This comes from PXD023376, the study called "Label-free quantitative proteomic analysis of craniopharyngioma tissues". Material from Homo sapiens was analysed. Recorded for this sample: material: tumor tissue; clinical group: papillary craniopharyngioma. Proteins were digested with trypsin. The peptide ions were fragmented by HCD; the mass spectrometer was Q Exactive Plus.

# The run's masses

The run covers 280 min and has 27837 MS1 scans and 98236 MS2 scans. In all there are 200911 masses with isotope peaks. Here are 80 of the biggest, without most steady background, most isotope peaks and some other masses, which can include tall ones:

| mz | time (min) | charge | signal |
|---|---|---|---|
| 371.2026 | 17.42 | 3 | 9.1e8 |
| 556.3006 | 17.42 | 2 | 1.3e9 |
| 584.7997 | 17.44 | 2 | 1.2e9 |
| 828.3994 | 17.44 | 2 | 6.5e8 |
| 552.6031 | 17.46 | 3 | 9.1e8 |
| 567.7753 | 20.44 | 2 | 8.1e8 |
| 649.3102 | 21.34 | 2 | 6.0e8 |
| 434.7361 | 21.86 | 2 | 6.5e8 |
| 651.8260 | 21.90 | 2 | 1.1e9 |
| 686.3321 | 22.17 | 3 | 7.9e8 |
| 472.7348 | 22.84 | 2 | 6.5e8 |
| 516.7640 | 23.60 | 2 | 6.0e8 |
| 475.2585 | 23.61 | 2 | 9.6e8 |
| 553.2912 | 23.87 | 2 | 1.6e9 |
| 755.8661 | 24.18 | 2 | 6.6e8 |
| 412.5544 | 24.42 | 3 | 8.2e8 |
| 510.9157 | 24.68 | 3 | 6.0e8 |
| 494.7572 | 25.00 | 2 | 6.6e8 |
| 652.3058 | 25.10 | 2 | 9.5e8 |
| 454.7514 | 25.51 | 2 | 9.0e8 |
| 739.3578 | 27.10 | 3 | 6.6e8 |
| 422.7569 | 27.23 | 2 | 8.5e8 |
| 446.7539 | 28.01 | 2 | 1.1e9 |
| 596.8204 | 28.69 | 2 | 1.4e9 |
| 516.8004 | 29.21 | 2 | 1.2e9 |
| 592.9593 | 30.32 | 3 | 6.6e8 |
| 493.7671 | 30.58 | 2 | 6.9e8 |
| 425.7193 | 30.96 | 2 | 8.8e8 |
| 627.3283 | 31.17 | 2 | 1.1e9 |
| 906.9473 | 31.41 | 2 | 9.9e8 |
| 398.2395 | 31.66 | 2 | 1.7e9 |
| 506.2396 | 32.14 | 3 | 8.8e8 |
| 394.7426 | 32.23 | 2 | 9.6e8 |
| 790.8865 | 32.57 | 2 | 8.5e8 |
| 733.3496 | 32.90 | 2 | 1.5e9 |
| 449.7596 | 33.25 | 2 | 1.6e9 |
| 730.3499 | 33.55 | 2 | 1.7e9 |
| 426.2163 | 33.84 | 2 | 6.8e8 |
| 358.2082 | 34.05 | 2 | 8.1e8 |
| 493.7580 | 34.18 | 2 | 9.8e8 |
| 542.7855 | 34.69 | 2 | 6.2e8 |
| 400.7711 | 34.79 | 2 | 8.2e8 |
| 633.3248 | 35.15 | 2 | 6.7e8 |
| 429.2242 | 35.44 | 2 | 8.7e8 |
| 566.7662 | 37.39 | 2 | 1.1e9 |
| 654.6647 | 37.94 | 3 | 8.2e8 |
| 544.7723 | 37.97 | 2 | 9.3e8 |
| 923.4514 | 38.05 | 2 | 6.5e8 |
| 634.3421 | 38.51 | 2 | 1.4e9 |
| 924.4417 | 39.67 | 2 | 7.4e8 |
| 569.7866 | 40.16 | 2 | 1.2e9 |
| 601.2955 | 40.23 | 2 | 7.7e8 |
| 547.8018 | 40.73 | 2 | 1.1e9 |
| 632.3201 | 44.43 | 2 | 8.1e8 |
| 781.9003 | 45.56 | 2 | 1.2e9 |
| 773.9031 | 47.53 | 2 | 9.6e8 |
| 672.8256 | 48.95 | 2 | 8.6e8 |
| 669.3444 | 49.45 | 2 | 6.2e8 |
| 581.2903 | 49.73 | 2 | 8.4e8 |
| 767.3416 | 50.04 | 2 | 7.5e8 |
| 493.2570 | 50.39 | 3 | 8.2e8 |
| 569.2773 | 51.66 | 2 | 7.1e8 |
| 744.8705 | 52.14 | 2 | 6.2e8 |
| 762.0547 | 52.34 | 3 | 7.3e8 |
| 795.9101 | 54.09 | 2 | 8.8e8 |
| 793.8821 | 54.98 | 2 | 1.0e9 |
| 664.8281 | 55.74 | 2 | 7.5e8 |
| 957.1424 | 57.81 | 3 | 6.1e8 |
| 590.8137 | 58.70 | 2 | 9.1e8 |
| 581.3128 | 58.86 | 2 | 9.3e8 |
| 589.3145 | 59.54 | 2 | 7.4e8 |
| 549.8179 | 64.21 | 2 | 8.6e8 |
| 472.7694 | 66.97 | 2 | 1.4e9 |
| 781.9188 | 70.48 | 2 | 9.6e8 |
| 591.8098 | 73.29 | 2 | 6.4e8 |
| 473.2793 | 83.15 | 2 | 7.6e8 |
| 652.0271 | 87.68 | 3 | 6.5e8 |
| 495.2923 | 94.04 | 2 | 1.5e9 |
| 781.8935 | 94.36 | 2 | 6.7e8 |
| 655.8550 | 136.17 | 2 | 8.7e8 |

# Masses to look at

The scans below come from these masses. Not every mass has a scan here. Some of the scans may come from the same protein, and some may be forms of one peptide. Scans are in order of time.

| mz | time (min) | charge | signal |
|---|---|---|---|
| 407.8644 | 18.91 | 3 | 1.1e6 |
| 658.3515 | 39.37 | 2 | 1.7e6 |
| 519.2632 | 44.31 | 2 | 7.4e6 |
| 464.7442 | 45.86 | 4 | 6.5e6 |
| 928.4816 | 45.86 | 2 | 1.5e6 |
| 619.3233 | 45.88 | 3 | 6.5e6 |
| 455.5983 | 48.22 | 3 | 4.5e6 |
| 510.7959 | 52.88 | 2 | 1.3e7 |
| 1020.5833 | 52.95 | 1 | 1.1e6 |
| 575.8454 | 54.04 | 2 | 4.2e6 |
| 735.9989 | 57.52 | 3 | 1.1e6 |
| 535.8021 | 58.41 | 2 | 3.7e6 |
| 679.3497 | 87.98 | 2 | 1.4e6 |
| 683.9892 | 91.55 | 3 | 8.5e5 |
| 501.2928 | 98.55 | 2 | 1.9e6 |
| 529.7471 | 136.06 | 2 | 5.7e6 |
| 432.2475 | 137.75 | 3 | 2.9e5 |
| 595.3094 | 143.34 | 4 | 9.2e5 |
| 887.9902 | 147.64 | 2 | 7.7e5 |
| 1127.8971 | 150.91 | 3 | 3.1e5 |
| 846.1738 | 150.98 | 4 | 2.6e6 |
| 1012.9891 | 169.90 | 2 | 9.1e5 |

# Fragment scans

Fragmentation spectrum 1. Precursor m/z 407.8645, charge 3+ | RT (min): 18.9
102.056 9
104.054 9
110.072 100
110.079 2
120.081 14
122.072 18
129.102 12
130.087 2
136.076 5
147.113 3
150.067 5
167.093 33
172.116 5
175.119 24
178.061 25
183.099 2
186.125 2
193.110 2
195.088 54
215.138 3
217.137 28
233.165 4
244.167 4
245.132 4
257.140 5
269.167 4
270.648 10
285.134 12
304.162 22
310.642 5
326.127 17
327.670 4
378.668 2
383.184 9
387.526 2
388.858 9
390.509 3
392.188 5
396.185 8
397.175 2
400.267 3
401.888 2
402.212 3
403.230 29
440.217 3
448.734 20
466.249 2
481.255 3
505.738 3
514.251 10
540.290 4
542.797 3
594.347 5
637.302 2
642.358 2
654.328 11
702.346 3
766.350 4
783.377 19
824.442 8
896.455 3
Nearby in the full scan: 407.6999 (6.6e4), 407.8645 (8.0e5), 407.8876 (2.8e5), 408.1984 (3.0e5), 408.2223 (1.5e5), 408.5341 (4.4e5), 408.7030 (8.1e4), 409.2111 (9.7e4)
Possible identities: {"GHMLENHVER": "high, 99%"}
Source protein: Inter-alpha-trypsin inhibitor heavy chain H1 (ITIH1, P19827)
Marked peaks: 175.119 y(1), 304.162 y(2), 403.230 y(3), 540.290 y(4), 270.648 y(4)^2, 654.328 y(5), 327.670 y(5)^2, 783.377 y(6), 392.188 y(6)^2, 896.455 y(7), 448.734 y(7)^2, 514.251 y(8)^2, 388.858 y(9)^3, 195.088 b(2), 326.127 b(3), 193.110 y(3)-18^2, 637.302 y(5)-17, 766.350 y(6)-17, 383.184 y(6)-18^2, 440.217 y(7)-17^2, 505.738 y(8)-17^2, 167.093 a(2), 217.137 internal ML-28, 245.132 internal ML, 102.056 imm E, 104.054 imm M, 110.072 imm H

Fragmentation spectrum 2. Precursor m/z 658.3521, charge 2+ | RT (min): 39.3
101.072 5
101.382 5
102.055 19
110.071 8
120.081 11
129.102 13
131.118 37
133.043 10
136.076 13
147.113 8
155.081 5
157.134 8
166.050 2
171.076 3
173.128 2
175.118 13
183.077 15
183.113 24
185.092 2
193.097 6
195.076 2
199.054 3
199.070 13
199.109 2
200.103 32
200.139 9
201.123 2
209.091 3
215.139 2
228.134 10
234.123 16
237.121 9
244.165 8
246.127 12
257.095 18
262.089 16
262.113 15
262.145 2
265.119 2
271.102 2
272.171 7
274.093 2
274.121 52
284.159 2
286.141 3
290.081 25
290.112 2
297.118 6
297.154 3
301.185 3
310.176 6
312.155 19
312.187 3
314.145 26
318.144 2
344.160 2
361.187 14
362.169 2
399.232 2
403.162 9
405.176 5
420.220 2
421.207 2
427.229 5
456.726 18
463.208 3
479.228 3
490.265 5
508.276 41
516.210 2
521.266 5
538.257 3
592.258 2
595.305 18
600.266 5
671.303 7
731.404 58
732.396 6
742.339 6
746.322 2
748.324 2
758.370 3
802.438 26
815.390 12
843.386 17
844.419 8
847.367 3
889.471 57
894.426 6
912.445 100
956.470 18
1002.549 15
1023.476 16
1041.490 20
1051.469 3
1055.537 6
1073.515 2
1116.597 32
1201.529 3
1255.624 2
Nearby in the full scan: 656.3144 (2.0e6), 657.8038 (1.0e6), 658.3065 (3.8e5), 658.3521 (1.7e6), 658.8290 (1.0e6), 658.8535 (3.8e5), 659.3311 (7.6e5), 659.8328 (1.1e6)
Possible identities: {"AQNLSAPITSASR": "high, 99%"}
Source protein: Alpha-tubulin N-acetyltransferase 1 (ATAT1, Q5SQI0)
Marked peaks: 175.118 y(1), 420.220 y(4), 521.266 y(5), 731.404 y(7), 802.438 y(8), 889.471 y(9), 1002.549 y(10), 1116.597 y(11), 200.103 b(2), 314.145 b(3), 427.229 b(4), 183.077 b(2)-17, 297.118 b(3)-17, 399.232 a(4), 101.072 imm Q
Probably co-isolated: IC(cam)EPGYSPTYK/2 at m/z 657.81, with 147.113 y(1), 274.121 b(2), 310.176 y(2), 403.162 b(3), 508.276 y(4), 595.305 y(5), 758.370 y(6), 815.390 y(7), 912.445 y(8), 1041.490 y(9)

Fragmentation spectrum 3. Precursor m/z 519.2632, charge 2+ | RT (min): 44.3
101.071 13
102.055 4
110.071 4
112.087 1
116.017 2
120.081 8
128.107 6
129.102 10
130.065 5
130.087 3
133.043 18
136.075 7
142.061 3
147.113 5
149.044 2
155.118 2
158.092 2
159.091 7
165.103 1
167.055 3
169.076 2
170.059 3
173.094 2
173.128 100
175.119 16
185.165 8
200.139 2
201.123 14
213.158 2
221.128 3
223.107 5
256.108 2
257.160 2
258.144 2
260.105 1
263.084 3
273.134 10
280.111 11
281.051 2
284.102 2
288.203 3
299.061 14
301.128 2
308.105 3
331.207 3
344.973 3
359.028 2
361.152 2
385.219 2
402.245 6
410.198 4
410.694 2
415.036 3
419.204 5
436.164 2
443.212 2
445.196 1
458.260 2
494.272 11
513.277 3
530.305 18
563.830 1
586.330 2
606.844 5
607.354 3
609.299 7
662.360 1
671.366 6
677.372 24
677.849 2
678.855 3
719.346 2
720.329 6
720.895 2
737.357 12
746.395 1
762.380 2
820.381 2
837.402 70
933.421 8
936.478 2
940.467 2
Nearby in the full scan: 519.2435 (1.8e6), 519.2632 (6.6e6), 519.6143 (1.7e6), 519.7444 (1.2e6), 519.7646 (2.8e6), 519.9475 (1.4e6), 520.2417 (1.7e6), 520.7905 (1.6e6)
Possible identities: {"TVC(cam)FQNLR": "high, 99%"}
Source protein: Cytoplasmic FMR1-interacting protein 1 (CYFIP1, Q7L576)
Marked peaks: 175.119 y(1), 288.203 y(2), 402.245 y(3), 530.305 y(4), 677.372 y(5), 837.402 y(6), 419.204 y(6)^2, 936.478 y(7), 201.123 b(2), 361.152 b(3), 158.092 y(1)-17, 385.219 y(3)-17, 513.277 y(4)-17, 820.381 y(6)-17, 410.694 y(6)-17^2, 173.128 a(2), 260.105 internal VC(cam), 280.111 internal C(cam)F-28, 308.105 internal C(cam)F, 436.164 internal C(cam)FQ, 101.071 imm Q, 112.087 imm R-17, 120.081 imm F, 133.043 imm C(cam)
Probably co-isolated: NWQDYGVR/2 at m/z 519.24, with 301.128 b(2), 331.207 y(3), 494.272 y(4), 609.299 y(5), 737.357 y(6)

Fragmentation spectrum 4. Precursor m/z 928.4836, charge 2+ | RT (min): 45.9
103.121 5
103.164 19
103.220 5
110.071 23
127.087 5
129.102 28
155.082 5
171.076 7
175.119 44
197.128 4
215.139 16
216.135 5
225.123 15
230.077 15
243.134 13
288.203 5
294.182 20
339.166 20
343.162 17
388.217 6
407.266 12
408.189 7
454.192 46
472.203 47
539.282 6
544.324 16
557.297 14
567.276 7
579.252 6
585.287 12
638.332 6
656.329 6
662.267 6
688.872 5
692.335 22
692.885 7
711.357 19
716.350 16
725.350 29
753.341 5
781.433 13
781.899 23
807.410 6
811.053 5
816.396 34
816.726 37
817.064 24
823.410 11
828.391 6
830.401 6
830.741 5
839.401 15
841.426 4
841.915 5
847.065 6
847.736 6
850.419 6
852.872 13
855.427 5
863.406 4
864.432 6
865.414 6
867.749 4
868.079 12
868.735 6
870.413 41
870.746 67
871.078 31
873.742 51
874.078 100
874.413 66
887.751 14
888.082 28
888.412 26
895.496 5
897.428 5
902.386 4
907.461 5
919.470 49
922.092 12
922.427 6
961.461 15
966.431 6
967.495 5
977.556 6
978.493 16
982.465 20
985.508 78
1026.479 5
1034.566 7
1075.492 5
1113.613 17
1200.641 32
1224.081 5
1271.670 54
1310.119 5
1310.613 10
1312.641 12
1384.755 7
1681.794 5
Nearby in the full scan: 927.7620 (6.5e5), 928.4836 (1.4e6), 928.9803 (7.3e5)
Possible identities: {"ELNDIASKPSQEHIFK": "high, 99%"}
Source protein: Integrin alpha-X (ITGAX, P20702)
Marked peaks: 294.182 y(2), 407.266 y(3), 544.324 y(4), 985.508 y(8), 1113.613 y(9), 557.297 y(9)^2, 1200.641 y(10), 1271.670 y(11), 1384.755 y(12), 692.885 y(12)^2, 807.410 y(14)^2, 243.134 b(2), 472.203 b(4), 585.287 b(5), 656.329 b(6), 1312.641 b(12), 725.350 b(13)^2, 781.899 b(14)^2, 855.427 b(15)^2, 129.102 y(1)-18, 967.495 y(8)-18, 225.123 b(2)-18, 339.166 b(3)-18, 454.192 b(4)-18, 567.276 b(5)-18, 716.350 b(13)-18^2, 215.139 a(2), 919.470 precursor-18^2, 343.162 internal LND, 579.252 internal PSQEH, 692.335 internal PSQEHI, 110.071 imm H

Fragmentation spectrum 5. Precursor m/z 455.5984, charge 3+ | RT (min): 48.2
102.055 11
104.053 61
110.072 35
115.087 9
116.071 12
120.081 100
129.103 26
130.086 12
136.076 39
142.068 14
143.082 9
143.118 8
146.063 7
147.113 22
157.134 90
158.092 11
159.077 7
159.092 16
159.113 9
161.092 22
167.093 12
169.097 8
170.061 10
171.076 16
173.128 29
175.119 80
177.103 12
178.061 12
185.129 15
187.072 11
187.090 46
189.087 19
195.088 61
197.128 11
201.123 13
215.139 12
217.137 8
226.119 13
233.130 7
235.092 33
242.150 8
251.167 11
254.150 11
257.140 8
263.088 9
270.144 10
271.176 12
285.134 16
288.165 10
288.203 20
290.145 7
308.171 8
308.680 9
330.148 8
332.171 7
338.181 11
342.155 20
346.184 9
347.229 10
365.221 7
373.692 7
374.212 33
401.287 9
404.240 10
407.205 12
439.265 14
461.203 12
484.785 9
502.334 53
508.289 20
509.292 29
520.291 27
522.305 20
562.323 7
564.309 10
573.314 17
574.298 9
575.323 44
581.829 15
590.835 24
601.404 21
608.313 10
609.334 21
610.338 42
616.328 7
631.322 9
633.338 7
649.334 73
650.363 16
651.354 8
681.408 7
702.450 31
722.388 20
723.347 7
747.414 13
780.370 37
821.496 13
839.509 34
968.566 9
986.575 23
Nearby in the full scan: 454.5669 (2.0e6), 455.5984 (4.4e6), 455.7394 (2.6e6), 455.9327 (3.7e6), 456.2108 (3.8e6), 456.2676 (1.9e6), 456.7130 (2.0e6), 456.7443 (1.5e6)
Possible identities: {"ALGHFHTVTLLR": "high, 99%"}
Source protein: Basement membrane-specific heparan sulfate proteoglycan core protein (HSPG2, P98160)
Marked peaks: 175.119 y(1), 288.203 y(2), 401.287 y(3), 502.334 y(4), 601.404 y(5), 702.450 y(6), 839.509 y(7), 986.575 y(8), 562.323 y(9)^2, 590.835 y(10)^2, 185.129 b(2), 242.150 b(3), 332.171 b(6)^2, 158.092 y(1)-17, 271.176 y(2)-17, 821.496 y(7)-18, 968.566 y(8)-18, 484.785 y(8)-18^2, 581.829 y(10)-18^2, 373.692 b(7)-18^2, 157.134 a(2), 308.171 internal LGH, 338.181 internal HTV, 342.155 internal GHF, 110.072 imm H, 120.081 imm F

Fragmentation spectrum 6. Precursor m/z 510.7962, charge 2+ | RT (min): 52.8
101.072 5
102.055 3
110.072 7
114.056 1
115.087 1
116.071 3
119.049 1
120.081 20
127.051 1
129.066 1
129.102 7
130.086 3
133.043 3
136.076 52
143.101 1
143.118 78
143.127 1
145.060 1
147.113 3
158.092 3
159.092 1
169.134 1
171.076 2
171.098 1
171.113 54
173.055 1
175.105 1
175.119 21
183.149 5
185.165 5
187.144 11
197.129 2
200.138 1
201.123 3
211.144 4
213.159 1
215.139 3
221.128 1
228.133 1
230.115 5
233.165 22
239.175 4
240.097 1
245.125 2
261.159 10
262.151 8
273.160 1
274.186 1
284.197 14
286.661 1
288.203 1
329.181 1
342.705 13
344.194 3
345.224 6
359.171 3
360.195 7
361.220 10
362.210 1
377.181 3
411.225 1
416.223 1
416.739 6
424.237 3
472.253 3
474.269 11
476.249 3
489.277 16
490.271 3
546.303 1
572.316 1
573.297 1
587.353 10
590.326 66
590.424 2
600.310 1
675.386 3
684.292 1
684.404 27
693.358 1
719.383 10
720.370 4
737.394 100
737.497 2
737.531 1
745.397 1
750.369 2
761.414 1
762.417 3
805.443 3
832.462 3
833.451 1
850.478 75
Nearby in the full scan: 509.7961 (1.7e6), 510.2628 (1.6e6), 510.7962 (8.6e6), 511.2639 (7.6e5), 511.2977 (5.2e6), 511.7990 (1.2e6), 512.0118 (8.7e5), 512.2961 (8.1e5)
Possible identities: {"AVIFTQVSR": "high, 99%"}
Source protein: Integrin alpha-X (ITGAX, P20702) (or a close relative)
Marked peaks: 175.119 y(1), 262.151 y(2), 361.220 y(3), 489.277 y(4), 590.326 y(5), 737.394 y(6), 850.478 y(7), 171.113 b(2), 284.197 b(3), 158.092 y(1)-17, 245.125 y(2)-17, 344.194 y(3)-17, 472.253 y(4)-17, 572.316 y(5)-18, 573.297 y(5)-17, 286.661 y(5)-18^2, 719.383 y(6)-18, 720.370 y(6)-17, 360.195 y(6)-18^2, 832.462 y(7)-18, 833.451 y(7)-17, 416.739 y(7)-18^2, 143.118 a(2), 185.165 internal VI-28, 200.138 internal QV-28, 213.159 internal VI, 228.133 internal QV, 230.115 internal TQ, 233.165 internal IF-28, 261.159 internal IF, 329.181 internal TQV, 359.171 internal FTQ-18, 362.210 internal IFT, 377.181 internal FTQ, 476.249 internal FTQV, 101.072 imm Q, 120.081 imm F

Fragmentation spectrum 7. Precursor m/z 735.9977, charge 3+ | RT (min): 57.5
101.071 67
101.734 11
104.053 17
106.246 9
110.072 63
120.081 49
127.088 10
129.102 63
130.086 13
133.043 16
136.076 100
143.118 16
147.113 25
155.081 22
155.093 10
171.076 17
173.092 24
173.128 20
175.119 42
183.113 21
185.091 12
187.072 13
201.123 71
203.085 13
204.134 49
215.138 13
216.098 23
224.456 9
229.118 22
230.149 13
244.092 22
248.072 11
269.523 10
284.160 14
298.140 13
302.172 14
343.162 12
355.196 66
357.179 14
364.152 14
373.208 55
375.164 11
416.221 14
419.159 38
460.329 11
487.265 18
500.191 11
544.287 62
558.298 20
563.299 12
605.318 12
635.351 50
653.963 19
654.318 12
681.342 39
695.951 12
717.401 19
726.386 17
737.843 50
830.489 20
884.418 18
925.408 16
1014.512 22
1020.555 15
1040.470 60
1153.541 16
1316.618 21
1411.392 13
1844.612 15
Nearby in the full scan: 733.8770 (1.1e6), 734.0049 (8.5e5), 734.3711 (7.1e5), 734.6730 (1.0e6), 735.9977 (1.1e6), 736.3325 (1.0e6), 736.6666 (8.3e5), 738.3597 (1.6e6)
Possible identities: {"LDQSC(cam)QGTYIC(cam)QAHGPWGK": "high, 99%"}
Source protein: Basement membrane-specific heparan sulfate proteoglycan core protein (HSPG2, P98160)
Marked peaks: 147.113 y(1), 204.134 y(2), 487.265 y(4), 544.287 y(5), 681.342 y(6), 1040.470 y(9), 1153.541 y(10), 1316.618 y(11), 737.843 y(13)^2, 925.408 y(16)^2, 229.118 b(2), 357.179 b(3), 129.102 y(1)-18, 130.086 y(1)-17, 201.123 a(2), 101.071 imm Q, 110.072 imm H, 133.043 imm C(cam), 136.076 imm Y

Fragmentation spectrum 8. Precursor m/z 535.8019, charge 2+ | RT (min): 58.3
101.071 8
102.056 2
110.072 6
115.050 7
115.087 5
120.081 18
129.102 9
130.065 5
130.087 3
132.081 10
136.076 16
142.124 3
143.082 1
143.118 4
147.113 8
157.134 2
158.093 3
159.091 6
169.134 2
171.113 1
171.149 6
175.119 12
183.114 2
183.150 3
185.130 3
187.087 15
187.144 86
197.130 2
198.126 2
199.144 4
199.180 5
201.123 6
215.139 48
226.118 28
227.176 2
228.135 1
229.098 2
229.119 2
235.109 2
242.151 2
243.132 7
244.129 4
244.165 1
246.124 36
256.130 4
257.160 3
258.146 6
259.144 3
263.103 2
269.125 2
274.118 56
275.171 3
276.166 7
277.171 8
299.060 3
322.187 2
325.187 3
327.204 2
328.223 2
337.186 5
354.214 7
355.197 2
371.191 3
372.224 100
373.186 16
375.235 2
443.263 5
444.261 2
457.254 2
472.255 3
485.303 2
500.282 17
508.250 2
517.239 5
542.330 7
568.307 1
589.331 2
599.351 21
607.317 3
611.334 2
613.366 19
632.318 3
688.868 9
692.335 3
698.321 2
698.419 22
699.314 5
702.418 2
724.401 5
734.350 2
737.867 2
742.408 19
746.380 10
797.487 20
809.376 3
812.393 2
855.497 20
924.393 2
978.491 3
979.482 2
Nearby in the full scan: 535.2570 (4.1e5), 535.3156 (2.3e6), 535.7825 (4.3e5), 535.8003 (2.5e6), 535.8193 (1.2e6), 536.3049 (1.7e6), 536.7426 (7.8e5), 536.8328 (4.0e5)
Possible identities: {"SWVVVGAPQK": "high, 99%"}
Source protein: Integrin alpha-X (ITGAX, P20702)
Marked peaks: 147.113 y(1), 275.171 y(2), 372.224 y(3), 443.263 y(4), 500.282 y(5), 599.351 y(6), 698.419 y(7), 797.487 y(8), 274.118 b(2), 373.186 b(3), 472.255 b(4), 129.102 y(1)-18, 130.087 y(1)-17, 257.160 y(2)-18, 258.146 y(2)-17, 354.214 y(3)-18, 355.197 y(3)-17, 246.124 a(2), 444.261 a(4), 226.118 internal GAP, 228.135 internal VGA, 325.187 internal VGAP, 327.204 internal VVGA, 101.071 imm Q, 159.091 imm W

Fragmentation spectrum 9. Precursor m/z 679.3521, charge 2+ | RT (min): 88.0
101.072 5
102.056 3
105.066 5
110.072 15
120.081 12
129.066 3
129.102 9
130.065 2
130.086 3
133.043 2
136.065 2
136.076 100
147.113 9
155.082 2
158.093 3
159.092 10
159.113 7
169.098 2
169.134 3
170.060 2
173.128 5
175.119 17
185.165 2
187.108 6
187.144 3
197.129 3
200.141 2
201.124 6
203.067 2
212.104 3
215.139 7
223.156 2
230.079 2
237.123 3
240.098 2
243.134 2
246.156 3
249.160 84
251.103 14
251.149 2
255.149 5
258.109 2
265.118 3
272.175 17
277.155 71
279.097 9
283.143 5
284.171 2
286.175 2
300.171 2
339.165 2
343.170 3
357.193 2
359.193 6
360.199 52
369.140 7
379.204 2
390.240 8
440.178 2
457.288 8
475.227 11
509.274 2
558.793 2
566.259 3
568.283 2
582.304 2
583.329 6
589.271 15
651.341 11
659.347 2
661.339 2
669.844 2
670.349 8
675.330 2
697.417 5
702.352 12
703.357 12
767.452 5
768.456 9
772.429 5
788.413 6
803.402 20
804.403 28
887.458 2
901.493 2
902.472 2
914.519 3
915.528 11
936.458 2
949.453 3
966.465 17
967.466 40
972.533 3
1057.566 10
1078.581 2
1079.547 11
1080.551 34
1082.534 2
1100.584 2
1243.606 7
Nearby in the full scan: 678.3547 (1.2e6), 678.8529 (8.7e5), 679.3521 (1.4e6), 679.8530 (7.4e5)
Possible identities: {"QEQALLEEIER": "fairly high, 90%"}
Source protein: Plectin (PLEC, Q15149)
Marked peaks: 175.119 y(1), 675.330 y(5), 788.413 y(6), 901.493 y(7), 972.533 y(8), 1100.584 y(9), 258.109 b(2), 158.093 y(1)-17, 240.098 b(2)-18, 369.140 b(3)-17, 440.178 b(4)-17, 101.072 a(1), 670.349 precursor-18^2, 102.056 imm E
Probably co-isolated: IYLYTLNDNAR/2 at m/z 678.35, with 246.156 y(2), 277.155 b(2), 360.199 y(3), 390.240 b(3), 475.227 y(4), 589.271 y(5), 702.352 y(6), 803.402 y(7), 966.465 y(8), 1079.547 y(9)

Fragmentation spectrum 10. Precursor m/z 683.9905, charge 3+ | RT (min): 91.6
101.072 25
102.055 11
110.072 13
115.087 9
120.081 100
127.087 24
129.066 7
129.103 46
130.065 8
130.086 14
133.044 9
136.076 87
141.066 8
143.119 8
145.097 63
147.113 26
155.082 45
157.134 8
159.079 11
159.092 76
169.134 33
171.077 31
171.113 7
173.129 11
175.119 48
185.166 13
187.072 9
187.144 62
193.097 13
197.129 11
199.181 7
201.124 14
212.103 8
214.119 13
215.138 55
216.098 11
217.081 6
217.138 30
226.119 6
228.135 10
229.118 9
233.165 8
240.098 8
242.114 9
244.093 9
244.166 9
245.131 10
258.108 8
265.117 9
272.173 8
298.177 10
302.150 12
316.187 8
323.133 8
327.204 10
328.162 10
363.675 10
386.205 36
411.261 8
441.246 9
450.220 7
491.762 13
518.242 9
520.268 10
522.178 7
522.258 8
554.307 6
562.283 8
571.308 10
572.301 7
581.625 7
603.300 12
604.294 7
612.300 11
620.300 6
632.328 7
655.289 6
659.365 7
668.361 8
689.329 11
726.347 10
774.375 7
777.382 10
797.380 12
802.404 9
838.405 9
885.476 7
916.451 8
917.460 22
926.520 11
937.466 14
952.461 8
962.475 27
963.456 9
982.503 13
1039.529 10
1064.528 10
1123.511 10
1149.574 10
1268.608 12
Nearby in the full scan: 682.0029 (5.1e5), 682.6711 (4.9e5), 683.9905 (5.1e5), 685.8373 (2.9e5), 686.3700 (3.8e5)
Possible identities: unknown

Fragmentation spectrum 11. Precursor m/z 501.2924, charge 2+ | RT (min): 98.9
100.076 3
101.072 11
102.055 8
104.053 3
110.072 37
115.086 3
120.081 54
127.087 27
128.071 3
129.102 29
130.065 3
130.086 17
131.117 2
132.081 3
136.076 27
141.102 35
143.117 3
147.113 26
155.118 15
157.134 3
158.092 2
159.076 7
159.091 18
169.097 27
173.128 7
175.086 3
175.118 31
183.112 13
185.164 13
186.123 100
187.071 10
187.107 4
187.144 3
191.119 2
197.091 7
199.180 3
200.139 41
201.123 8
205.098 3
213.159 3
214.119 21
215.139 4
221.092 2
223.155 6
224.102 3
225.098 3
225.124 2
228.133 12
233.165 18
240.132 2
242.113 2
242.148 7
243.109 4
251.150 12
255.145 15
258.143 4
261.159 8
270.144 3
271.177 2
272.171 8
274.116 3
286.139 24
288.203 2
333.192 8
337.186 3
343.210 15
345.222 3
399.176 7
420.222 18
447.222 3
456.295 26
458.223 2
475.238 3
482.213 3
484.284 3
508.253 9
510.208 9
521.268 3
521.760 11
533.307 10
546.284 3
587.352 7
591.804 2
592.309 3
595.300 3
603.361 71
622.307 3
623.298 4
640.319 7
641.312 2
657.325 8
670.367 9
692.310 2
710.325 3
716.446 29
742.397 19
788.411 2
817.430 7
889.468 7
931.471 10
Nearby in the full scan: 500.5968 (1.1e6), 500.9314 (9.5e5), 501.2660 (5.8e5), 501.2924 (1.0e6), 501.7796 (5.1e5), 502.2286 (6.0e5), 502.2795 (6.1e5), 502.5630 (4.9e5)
Possible identities: {"ADVLFIAPR": "high, 99%"}
Source protein: Nicastrin (NCSTN, Q92542)
Marked peaks: 175.118 y(1), 272.171 y(2), 343.210 y(3), 456.295 y(4), 603.361 y(5), 716.446 y(6), 187.071 b(2), 286.139 b(3), 158.092 y(1)-17, 255.145 y(2)-17, 159.076 a(2), 258.143 a(3), 120.081 imm F
Probably co-isolated: NVNIQNFHISWK/3 at m/z 500.60, with 147.113 y(1), 214.119 b(2), 333.192 y(2), 420.222 y(3), 533.307 y(4), 670.367 y(5), 817.430 y(6), 931.471 y(7)

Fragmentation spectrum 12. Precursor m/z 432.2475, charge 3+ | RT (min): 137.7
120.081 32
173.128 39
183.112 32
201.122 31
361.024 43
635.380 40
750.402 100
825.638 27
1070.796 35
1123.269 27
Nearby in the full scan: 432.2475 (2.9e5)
Possible identities: {"SLKVNC(cam)KVTSR selected as M+3": "very low, 30%"}
Source protein: Inter-alpha-trypsin inhibitor heavy chain H1 (ITIH1, P19827), if the peptide is right
Marked peaks: 750.402 y(6), 201.122 b(2), 183.112 b(2)-18, 173.128 a(2)

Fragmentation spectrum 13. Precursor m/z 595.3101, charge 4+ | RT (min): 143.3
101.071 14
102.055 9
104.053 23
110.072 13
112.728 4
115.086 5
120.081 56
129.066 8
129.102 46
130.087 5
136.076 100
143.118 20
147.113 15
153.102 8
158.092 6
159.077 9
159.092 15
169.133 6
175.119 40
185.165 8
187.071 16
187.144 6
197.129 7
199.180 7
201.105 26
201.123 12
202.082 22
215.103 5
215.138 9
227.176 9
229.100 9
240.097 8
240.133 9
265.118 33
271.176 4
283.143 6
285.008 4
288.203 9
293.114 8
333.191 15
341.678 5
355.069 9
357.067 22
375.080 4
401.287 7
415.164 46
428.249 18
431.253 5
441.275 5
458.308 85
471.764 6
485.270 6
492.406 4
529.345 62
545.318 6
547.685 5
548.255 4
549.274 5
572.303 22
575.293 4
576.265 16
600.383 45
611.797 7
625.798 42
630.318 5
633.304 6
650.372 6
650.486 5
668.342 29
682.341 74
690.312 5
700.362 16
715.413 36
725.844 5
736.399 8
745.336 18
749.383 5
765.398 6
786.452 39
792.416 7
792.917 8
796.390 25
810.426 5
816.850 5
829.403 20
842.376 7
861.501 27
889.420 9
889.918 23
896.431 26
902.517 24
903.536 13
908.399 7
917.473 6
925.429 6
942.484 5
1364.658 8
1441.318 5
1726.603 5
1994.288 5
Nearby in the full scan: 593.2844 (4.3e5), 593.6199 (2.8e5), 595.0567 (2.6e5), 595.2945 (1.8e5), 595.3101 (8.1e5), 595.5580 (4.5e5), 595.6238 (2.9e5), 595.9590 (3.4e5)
Possible identities: {"KEGDSLDYKDVIPMADAAGIIR selected as M+1": "high, 99%"}
Source protein: Integrin alpha-X (ITGAX, P20702)
Marked peaks: 175.119 y(1), 288.203 y(2), 401.287 y(3), 458.308 y(4), 529.345 y(5), 600.383 y(6), 715.413 y(7), 786.452 y(8), 745.336 b(7), 908.399 b(8), 576.265 b(10)^2, 625.798 b(11)^2, 682.341 b(12)^2, 796.390 b(14)^2, 889.420 b(16)^2, 158.092 y(1)-17, 271.176 y(2)-17, 240.133 b(2)-18, 101.071 internal AG-28, 129.066 internal AG, 159.077 internal EG-28, 187.071 internal EG, 199.180 internal II-28, 201.105 internal PM-28, 201.123 internal SL, 215.103 internal DV, 227.176 internal II, 229.100 internal PM, 415.164 internal PMAD, 102.055 imm E, 104.053 imm M, 136.076 imm Y, 889.918 b(16)^2 M+1

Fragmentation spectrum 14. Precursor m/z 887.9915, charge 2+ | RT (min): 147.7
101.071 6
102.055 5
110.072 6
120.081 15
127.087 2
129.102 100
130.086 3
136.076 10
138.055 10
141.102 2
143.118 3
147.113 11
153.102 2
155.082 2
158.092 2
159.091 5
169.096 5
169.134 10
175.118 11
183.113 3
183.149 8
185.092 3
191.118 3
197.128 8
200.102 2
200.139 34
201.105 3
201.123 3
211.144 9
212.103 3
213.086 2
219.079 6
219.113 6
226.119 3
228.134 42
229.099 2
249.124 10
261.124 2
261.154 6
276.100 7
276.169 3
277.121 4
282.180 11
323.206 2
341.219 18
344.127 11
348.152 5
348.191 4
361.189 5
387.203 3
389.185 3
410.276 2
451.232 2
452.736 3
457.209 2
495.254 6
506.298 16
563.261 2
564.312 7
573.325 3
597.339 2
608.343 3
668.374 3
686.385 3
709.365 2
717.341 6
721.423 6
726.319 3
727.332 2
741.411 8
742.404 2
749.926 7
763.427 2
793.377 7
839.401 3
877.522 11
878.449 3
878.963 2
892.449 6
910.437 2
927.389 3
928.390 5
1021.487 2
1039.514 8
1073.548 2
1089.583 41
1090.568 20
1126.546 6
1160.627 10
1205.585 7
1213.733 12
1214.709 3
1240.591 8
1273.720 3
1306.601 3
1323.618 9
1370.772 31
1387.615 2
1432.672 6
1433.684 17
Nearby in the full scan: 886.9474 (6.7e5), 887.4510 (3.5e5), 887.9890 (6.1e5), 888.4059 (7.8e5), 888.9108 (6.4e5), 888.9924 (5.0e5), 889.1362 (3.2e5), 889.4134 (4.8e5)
Possible identities: {"EFKPLAPDGVLLFSGGK": "high, 99%"}
Source protein: Basement membrane-specific heparan sulfate proteoglycan core protein (HSPG2, P98160)
Marked peaks: 147.113 y(1), 261.154 y(3), 348.191 y(4), 495.254 y(5), 608.343 y(6), 721.423 y(7), 877.522 y(9), 1089.583 y(11), 1160.627 y(12), 1273.720 y(13), 1370.772 y(14), 749.926 y(15)^2, 277.121 b(2), 686.385 b(6), 129.102 y(1)-18, 130.086 y(1)-17, 741.411 y(15)-17^2, 387.203 b(3)-18, 597.339 b(5)-18, 668.374 b(6)-18, 102.055 a(1), 249.124 a(2), 282.180 internal PLA, 410.276 internal KPLA, 120.081 imm F

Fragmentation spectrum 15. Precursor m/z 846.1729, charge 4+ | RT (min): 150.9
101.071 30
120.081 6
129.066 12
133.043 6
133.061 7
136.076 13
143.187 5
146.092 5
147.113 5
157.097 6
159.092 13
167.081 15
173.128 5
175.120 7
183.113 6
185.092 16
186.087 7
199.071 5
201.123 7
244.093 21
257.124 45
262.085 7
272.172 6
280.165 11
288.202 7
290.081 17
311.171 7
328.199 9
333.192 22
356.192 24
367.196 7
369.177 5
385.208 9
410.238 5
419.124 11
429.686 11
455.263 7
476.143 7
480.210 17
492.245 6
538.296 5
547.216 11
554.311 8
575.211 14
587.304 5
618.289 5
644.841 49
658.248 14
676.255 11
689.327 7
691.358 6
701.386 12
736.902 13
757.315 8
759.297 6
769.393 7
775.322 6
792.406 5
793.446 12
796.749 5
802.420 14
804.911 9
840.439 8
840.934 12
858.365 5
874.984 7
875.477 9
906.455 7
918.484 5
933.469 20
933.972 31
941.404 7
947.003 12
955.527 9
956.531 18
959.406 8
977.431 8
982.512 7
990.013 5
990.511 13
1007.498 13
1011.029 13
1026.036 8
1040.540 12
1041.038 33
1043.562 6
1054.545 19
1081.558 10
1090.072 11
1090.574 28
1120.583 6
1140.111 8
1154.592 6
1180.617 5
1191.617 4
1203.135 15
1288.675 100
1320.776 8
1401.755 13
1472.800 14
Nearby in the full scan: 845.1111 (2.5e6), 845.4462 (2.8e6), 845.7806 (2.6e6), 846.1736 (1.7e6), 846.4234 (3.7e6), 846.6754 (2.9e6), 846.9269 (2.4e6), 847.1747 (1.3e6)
Possible identities: {"C(cam)EEGVTVTTPSLSGAGSYLALPALTNTHHELR": "high, 99%"}
Source protein: Basement membrane-specific heparan sulfate proteoglycan core protein (HSPG2, P98160)
Marked peaks: 175.120 y(1), 288.202 y(2), 554.311 y(4), 691.358 y(5), 792.406 y(6), 906.455 y(7), 1007.498 y(8), 1120.583 y(9), 1191.617 y(10), 1288.675 y(11), 644.841 y(11)^2, 1401.755 y(12), 701.386 y(12)^2, 1472.800 y(13), 736.902 y(13)^2, 793.446 y(14)^2, 874.984 y(15)^2, 918.484 y(16)^2, 947.003 y(17)^2, 982.512 y(18)^2, 1011.029 y(19)^2, 1054.545 y(20)^2, 1154.592 y(22)^2, 1203.135 y(23)^2, 802.420 y(23)^3, 290.081 b(2), 419.124 b(3), 476.143 b(4), 575.211 b(5), 676.255 b(6), 775.322 b(7), 977.431 b(9), 587.304 y(10)-18^2, 658.248 b(6)-18, 757.315 b(7)-18, 858.365 b(8)-18, 959.406 b(9)-18, 133.043 a(1), 262.085 a(2), 547.216 a(5), 157.097 internal GV, 167.081 internal PS-18, 173.128 internal VT-28, 183.113 internal VT-18, 185.092 internal PS, 186.087 internal GAG, 201.123 internal VT, 385.208 internal PSLS, 136.076 imm Y
Probably co-isolated: AGQVVTIWAAGAGATHSPPTDLVWK/3 at m/z 845.11, with 129.066 b(2), 147.113 y(1), 257.124 b(3), 333.192 y(2), 356.192 b(4), 455.263 b(5), 955.527 y(8)

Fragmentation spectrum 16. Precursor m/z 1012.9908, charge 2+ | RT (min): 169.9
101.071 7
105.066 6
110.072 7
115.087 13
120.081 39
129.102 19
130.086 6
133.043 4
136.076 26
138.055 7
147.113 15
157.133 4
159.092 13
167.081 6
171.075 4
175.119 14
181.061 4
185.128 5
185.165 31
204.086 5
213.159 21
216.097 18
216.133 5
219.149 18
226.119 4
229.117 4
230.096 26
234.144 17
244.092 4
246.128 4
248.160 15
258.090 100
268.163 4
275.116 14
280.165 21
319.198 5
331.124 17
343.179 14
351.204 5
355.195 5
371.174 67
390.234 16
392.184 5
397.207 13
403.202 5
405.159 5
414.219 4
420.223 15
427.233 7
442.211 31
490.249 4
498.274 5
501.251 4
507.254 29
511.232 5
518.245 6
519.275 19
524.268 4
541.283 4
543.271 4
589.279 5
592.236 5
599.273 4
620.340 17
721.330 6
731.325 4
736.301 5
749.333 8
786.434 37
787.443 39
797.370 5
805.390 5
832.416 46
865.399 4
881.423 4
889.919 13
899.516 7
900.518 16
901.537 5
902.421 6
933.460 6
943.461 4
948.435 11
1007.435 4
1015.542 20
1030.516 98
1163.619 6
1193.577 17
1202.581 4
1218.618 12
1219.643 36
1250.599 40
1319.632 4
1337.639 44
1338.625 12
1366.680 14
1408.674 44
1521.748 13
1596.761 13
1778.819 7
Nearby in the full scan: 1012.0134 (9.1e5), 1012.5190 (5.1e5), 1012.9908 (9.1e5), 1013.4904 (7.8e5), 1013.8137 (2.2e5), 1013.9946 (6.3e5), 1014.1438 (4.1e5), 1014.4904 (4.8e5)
Possible identities: {"VFPC(cam)IASGYPTPDISWSK": "high, 99%"}
Source protein: Basement membrane-specific heparan sulfate proteoglycan core protein (HSPG2, P98160)
Marked peaks: 147.113 y(1), 234.144 y(2), 420.223 y(3), 507.254 y(4), 620.340 y(5), 933.460 y(8), 1030.516 y(9), 1250.599 y(11), 1337.639 y(12), 1408.674 y(13), 1521.748 y(14), 1778.819 y(16), 889.919 y(16)^2, 832.416 b(8), 1193.577 b(11), 129.102 y(1)-18, 130.086 y(1)-17, 216.133 y(2)-18, 403.202 y(3)-17, 1319.632 y(12)-18, 881.423 y(16)-17^2, 219.149 a(2), 216.097 internal ASG, 371.174 internal PC(cam)I, 405.159 internal FPC(cam), 442.211 internal PC(cam)IA, 518.245 internal FPC(cam)I, 524.268 internal PTPDI, 120.081 imm F, 133.043 imm C(cam), 136.076 imm Y, 159.092 imm W

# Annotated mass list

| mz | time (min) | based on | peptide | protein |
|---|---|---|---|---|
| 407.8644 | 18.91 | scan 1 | GHMLENHVER | ITIH1 |
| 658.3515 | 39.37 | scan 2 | AQNLSAPITSASR | ATAT1 |
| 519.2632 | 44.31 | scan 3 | TVC(cam)FQNLR | CYFIP1 |
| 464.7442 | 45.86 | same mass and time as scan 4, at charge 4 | ELNDIASKPSQEHIFK | ITGAX |
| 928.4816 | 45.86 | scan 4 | ELNDIASKPSQEHIFK | ITGAX |
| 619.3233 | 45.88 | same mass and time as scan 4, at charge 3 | ELNDIASKPSQEHIFK | ITGAX |
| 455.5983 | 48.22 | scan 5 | ALGHFHTVTLLR | HSPG2 |
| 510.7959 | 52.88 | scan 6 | AVIFTQVSR | ITGAX (or a close relative) |
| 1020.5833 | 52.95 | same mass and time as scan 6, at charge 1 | AVIFTQVSR | ITGAX (or a close relative) |
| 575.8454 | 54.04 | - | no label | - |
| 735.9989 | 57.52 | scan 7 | LDQSC(cam)QGTYIC(cam)QAHGPWGK | HSPG2 |
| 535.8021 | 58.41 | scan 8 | SWVVVGAPQK | ITGAX |
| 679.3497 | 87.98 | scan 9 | QEQALLEEIER | PLEC |
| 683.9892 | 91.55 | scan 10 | no label | - |
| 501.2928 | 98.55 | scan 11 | ADVLFIAPR | NCSTN |
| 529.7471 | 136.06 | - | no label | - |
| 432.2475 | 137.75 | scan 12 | SLKVNC(cam)KVTSR selected as M+3 (only a guess) | ITIH1, if the peptide is right |
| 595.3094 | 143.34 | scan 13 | KEGDSLDYKDVIPMADAAGIIR selected as M+1 | ITGAX |
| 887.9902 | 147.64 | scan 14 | EFKPLAPDGVLLFSGGK | HSPG2 |
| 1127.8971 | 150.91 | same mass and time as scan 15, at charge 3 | C(cam)EEGVTVTTPSLSGAGSYLALPALTNTHHELR | HSPG2 |
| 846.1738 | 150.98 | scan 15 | C(cam)EEGVTVTTPSLSGAGSYLALPALTNTHHELR | HSPG2 |
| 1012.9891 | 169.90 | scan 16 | VFPC(cam)IASGYPTPDISWSK | HSPG2 |

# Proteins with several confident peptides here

- Scans 4, 6, 8 and 13: 4 peptides of Integrin alpha-X (ITGAX, P20702). These scans cover residues 47-56, 262-283, 300-315 and 433-441 of its 1163 residues. 1 of the peptides could also come from a close relative.
- Scans 5, 7, 14, 15 and 16: 5 peptides of Basement membrane-specific heparan sulfate proteoglycan core protein (HSPG2, P98160). These scans cover residues 3456-3474, 3593-3610, 3753-3764, 3921-3952 and 3956-3972 of its 4391 residues.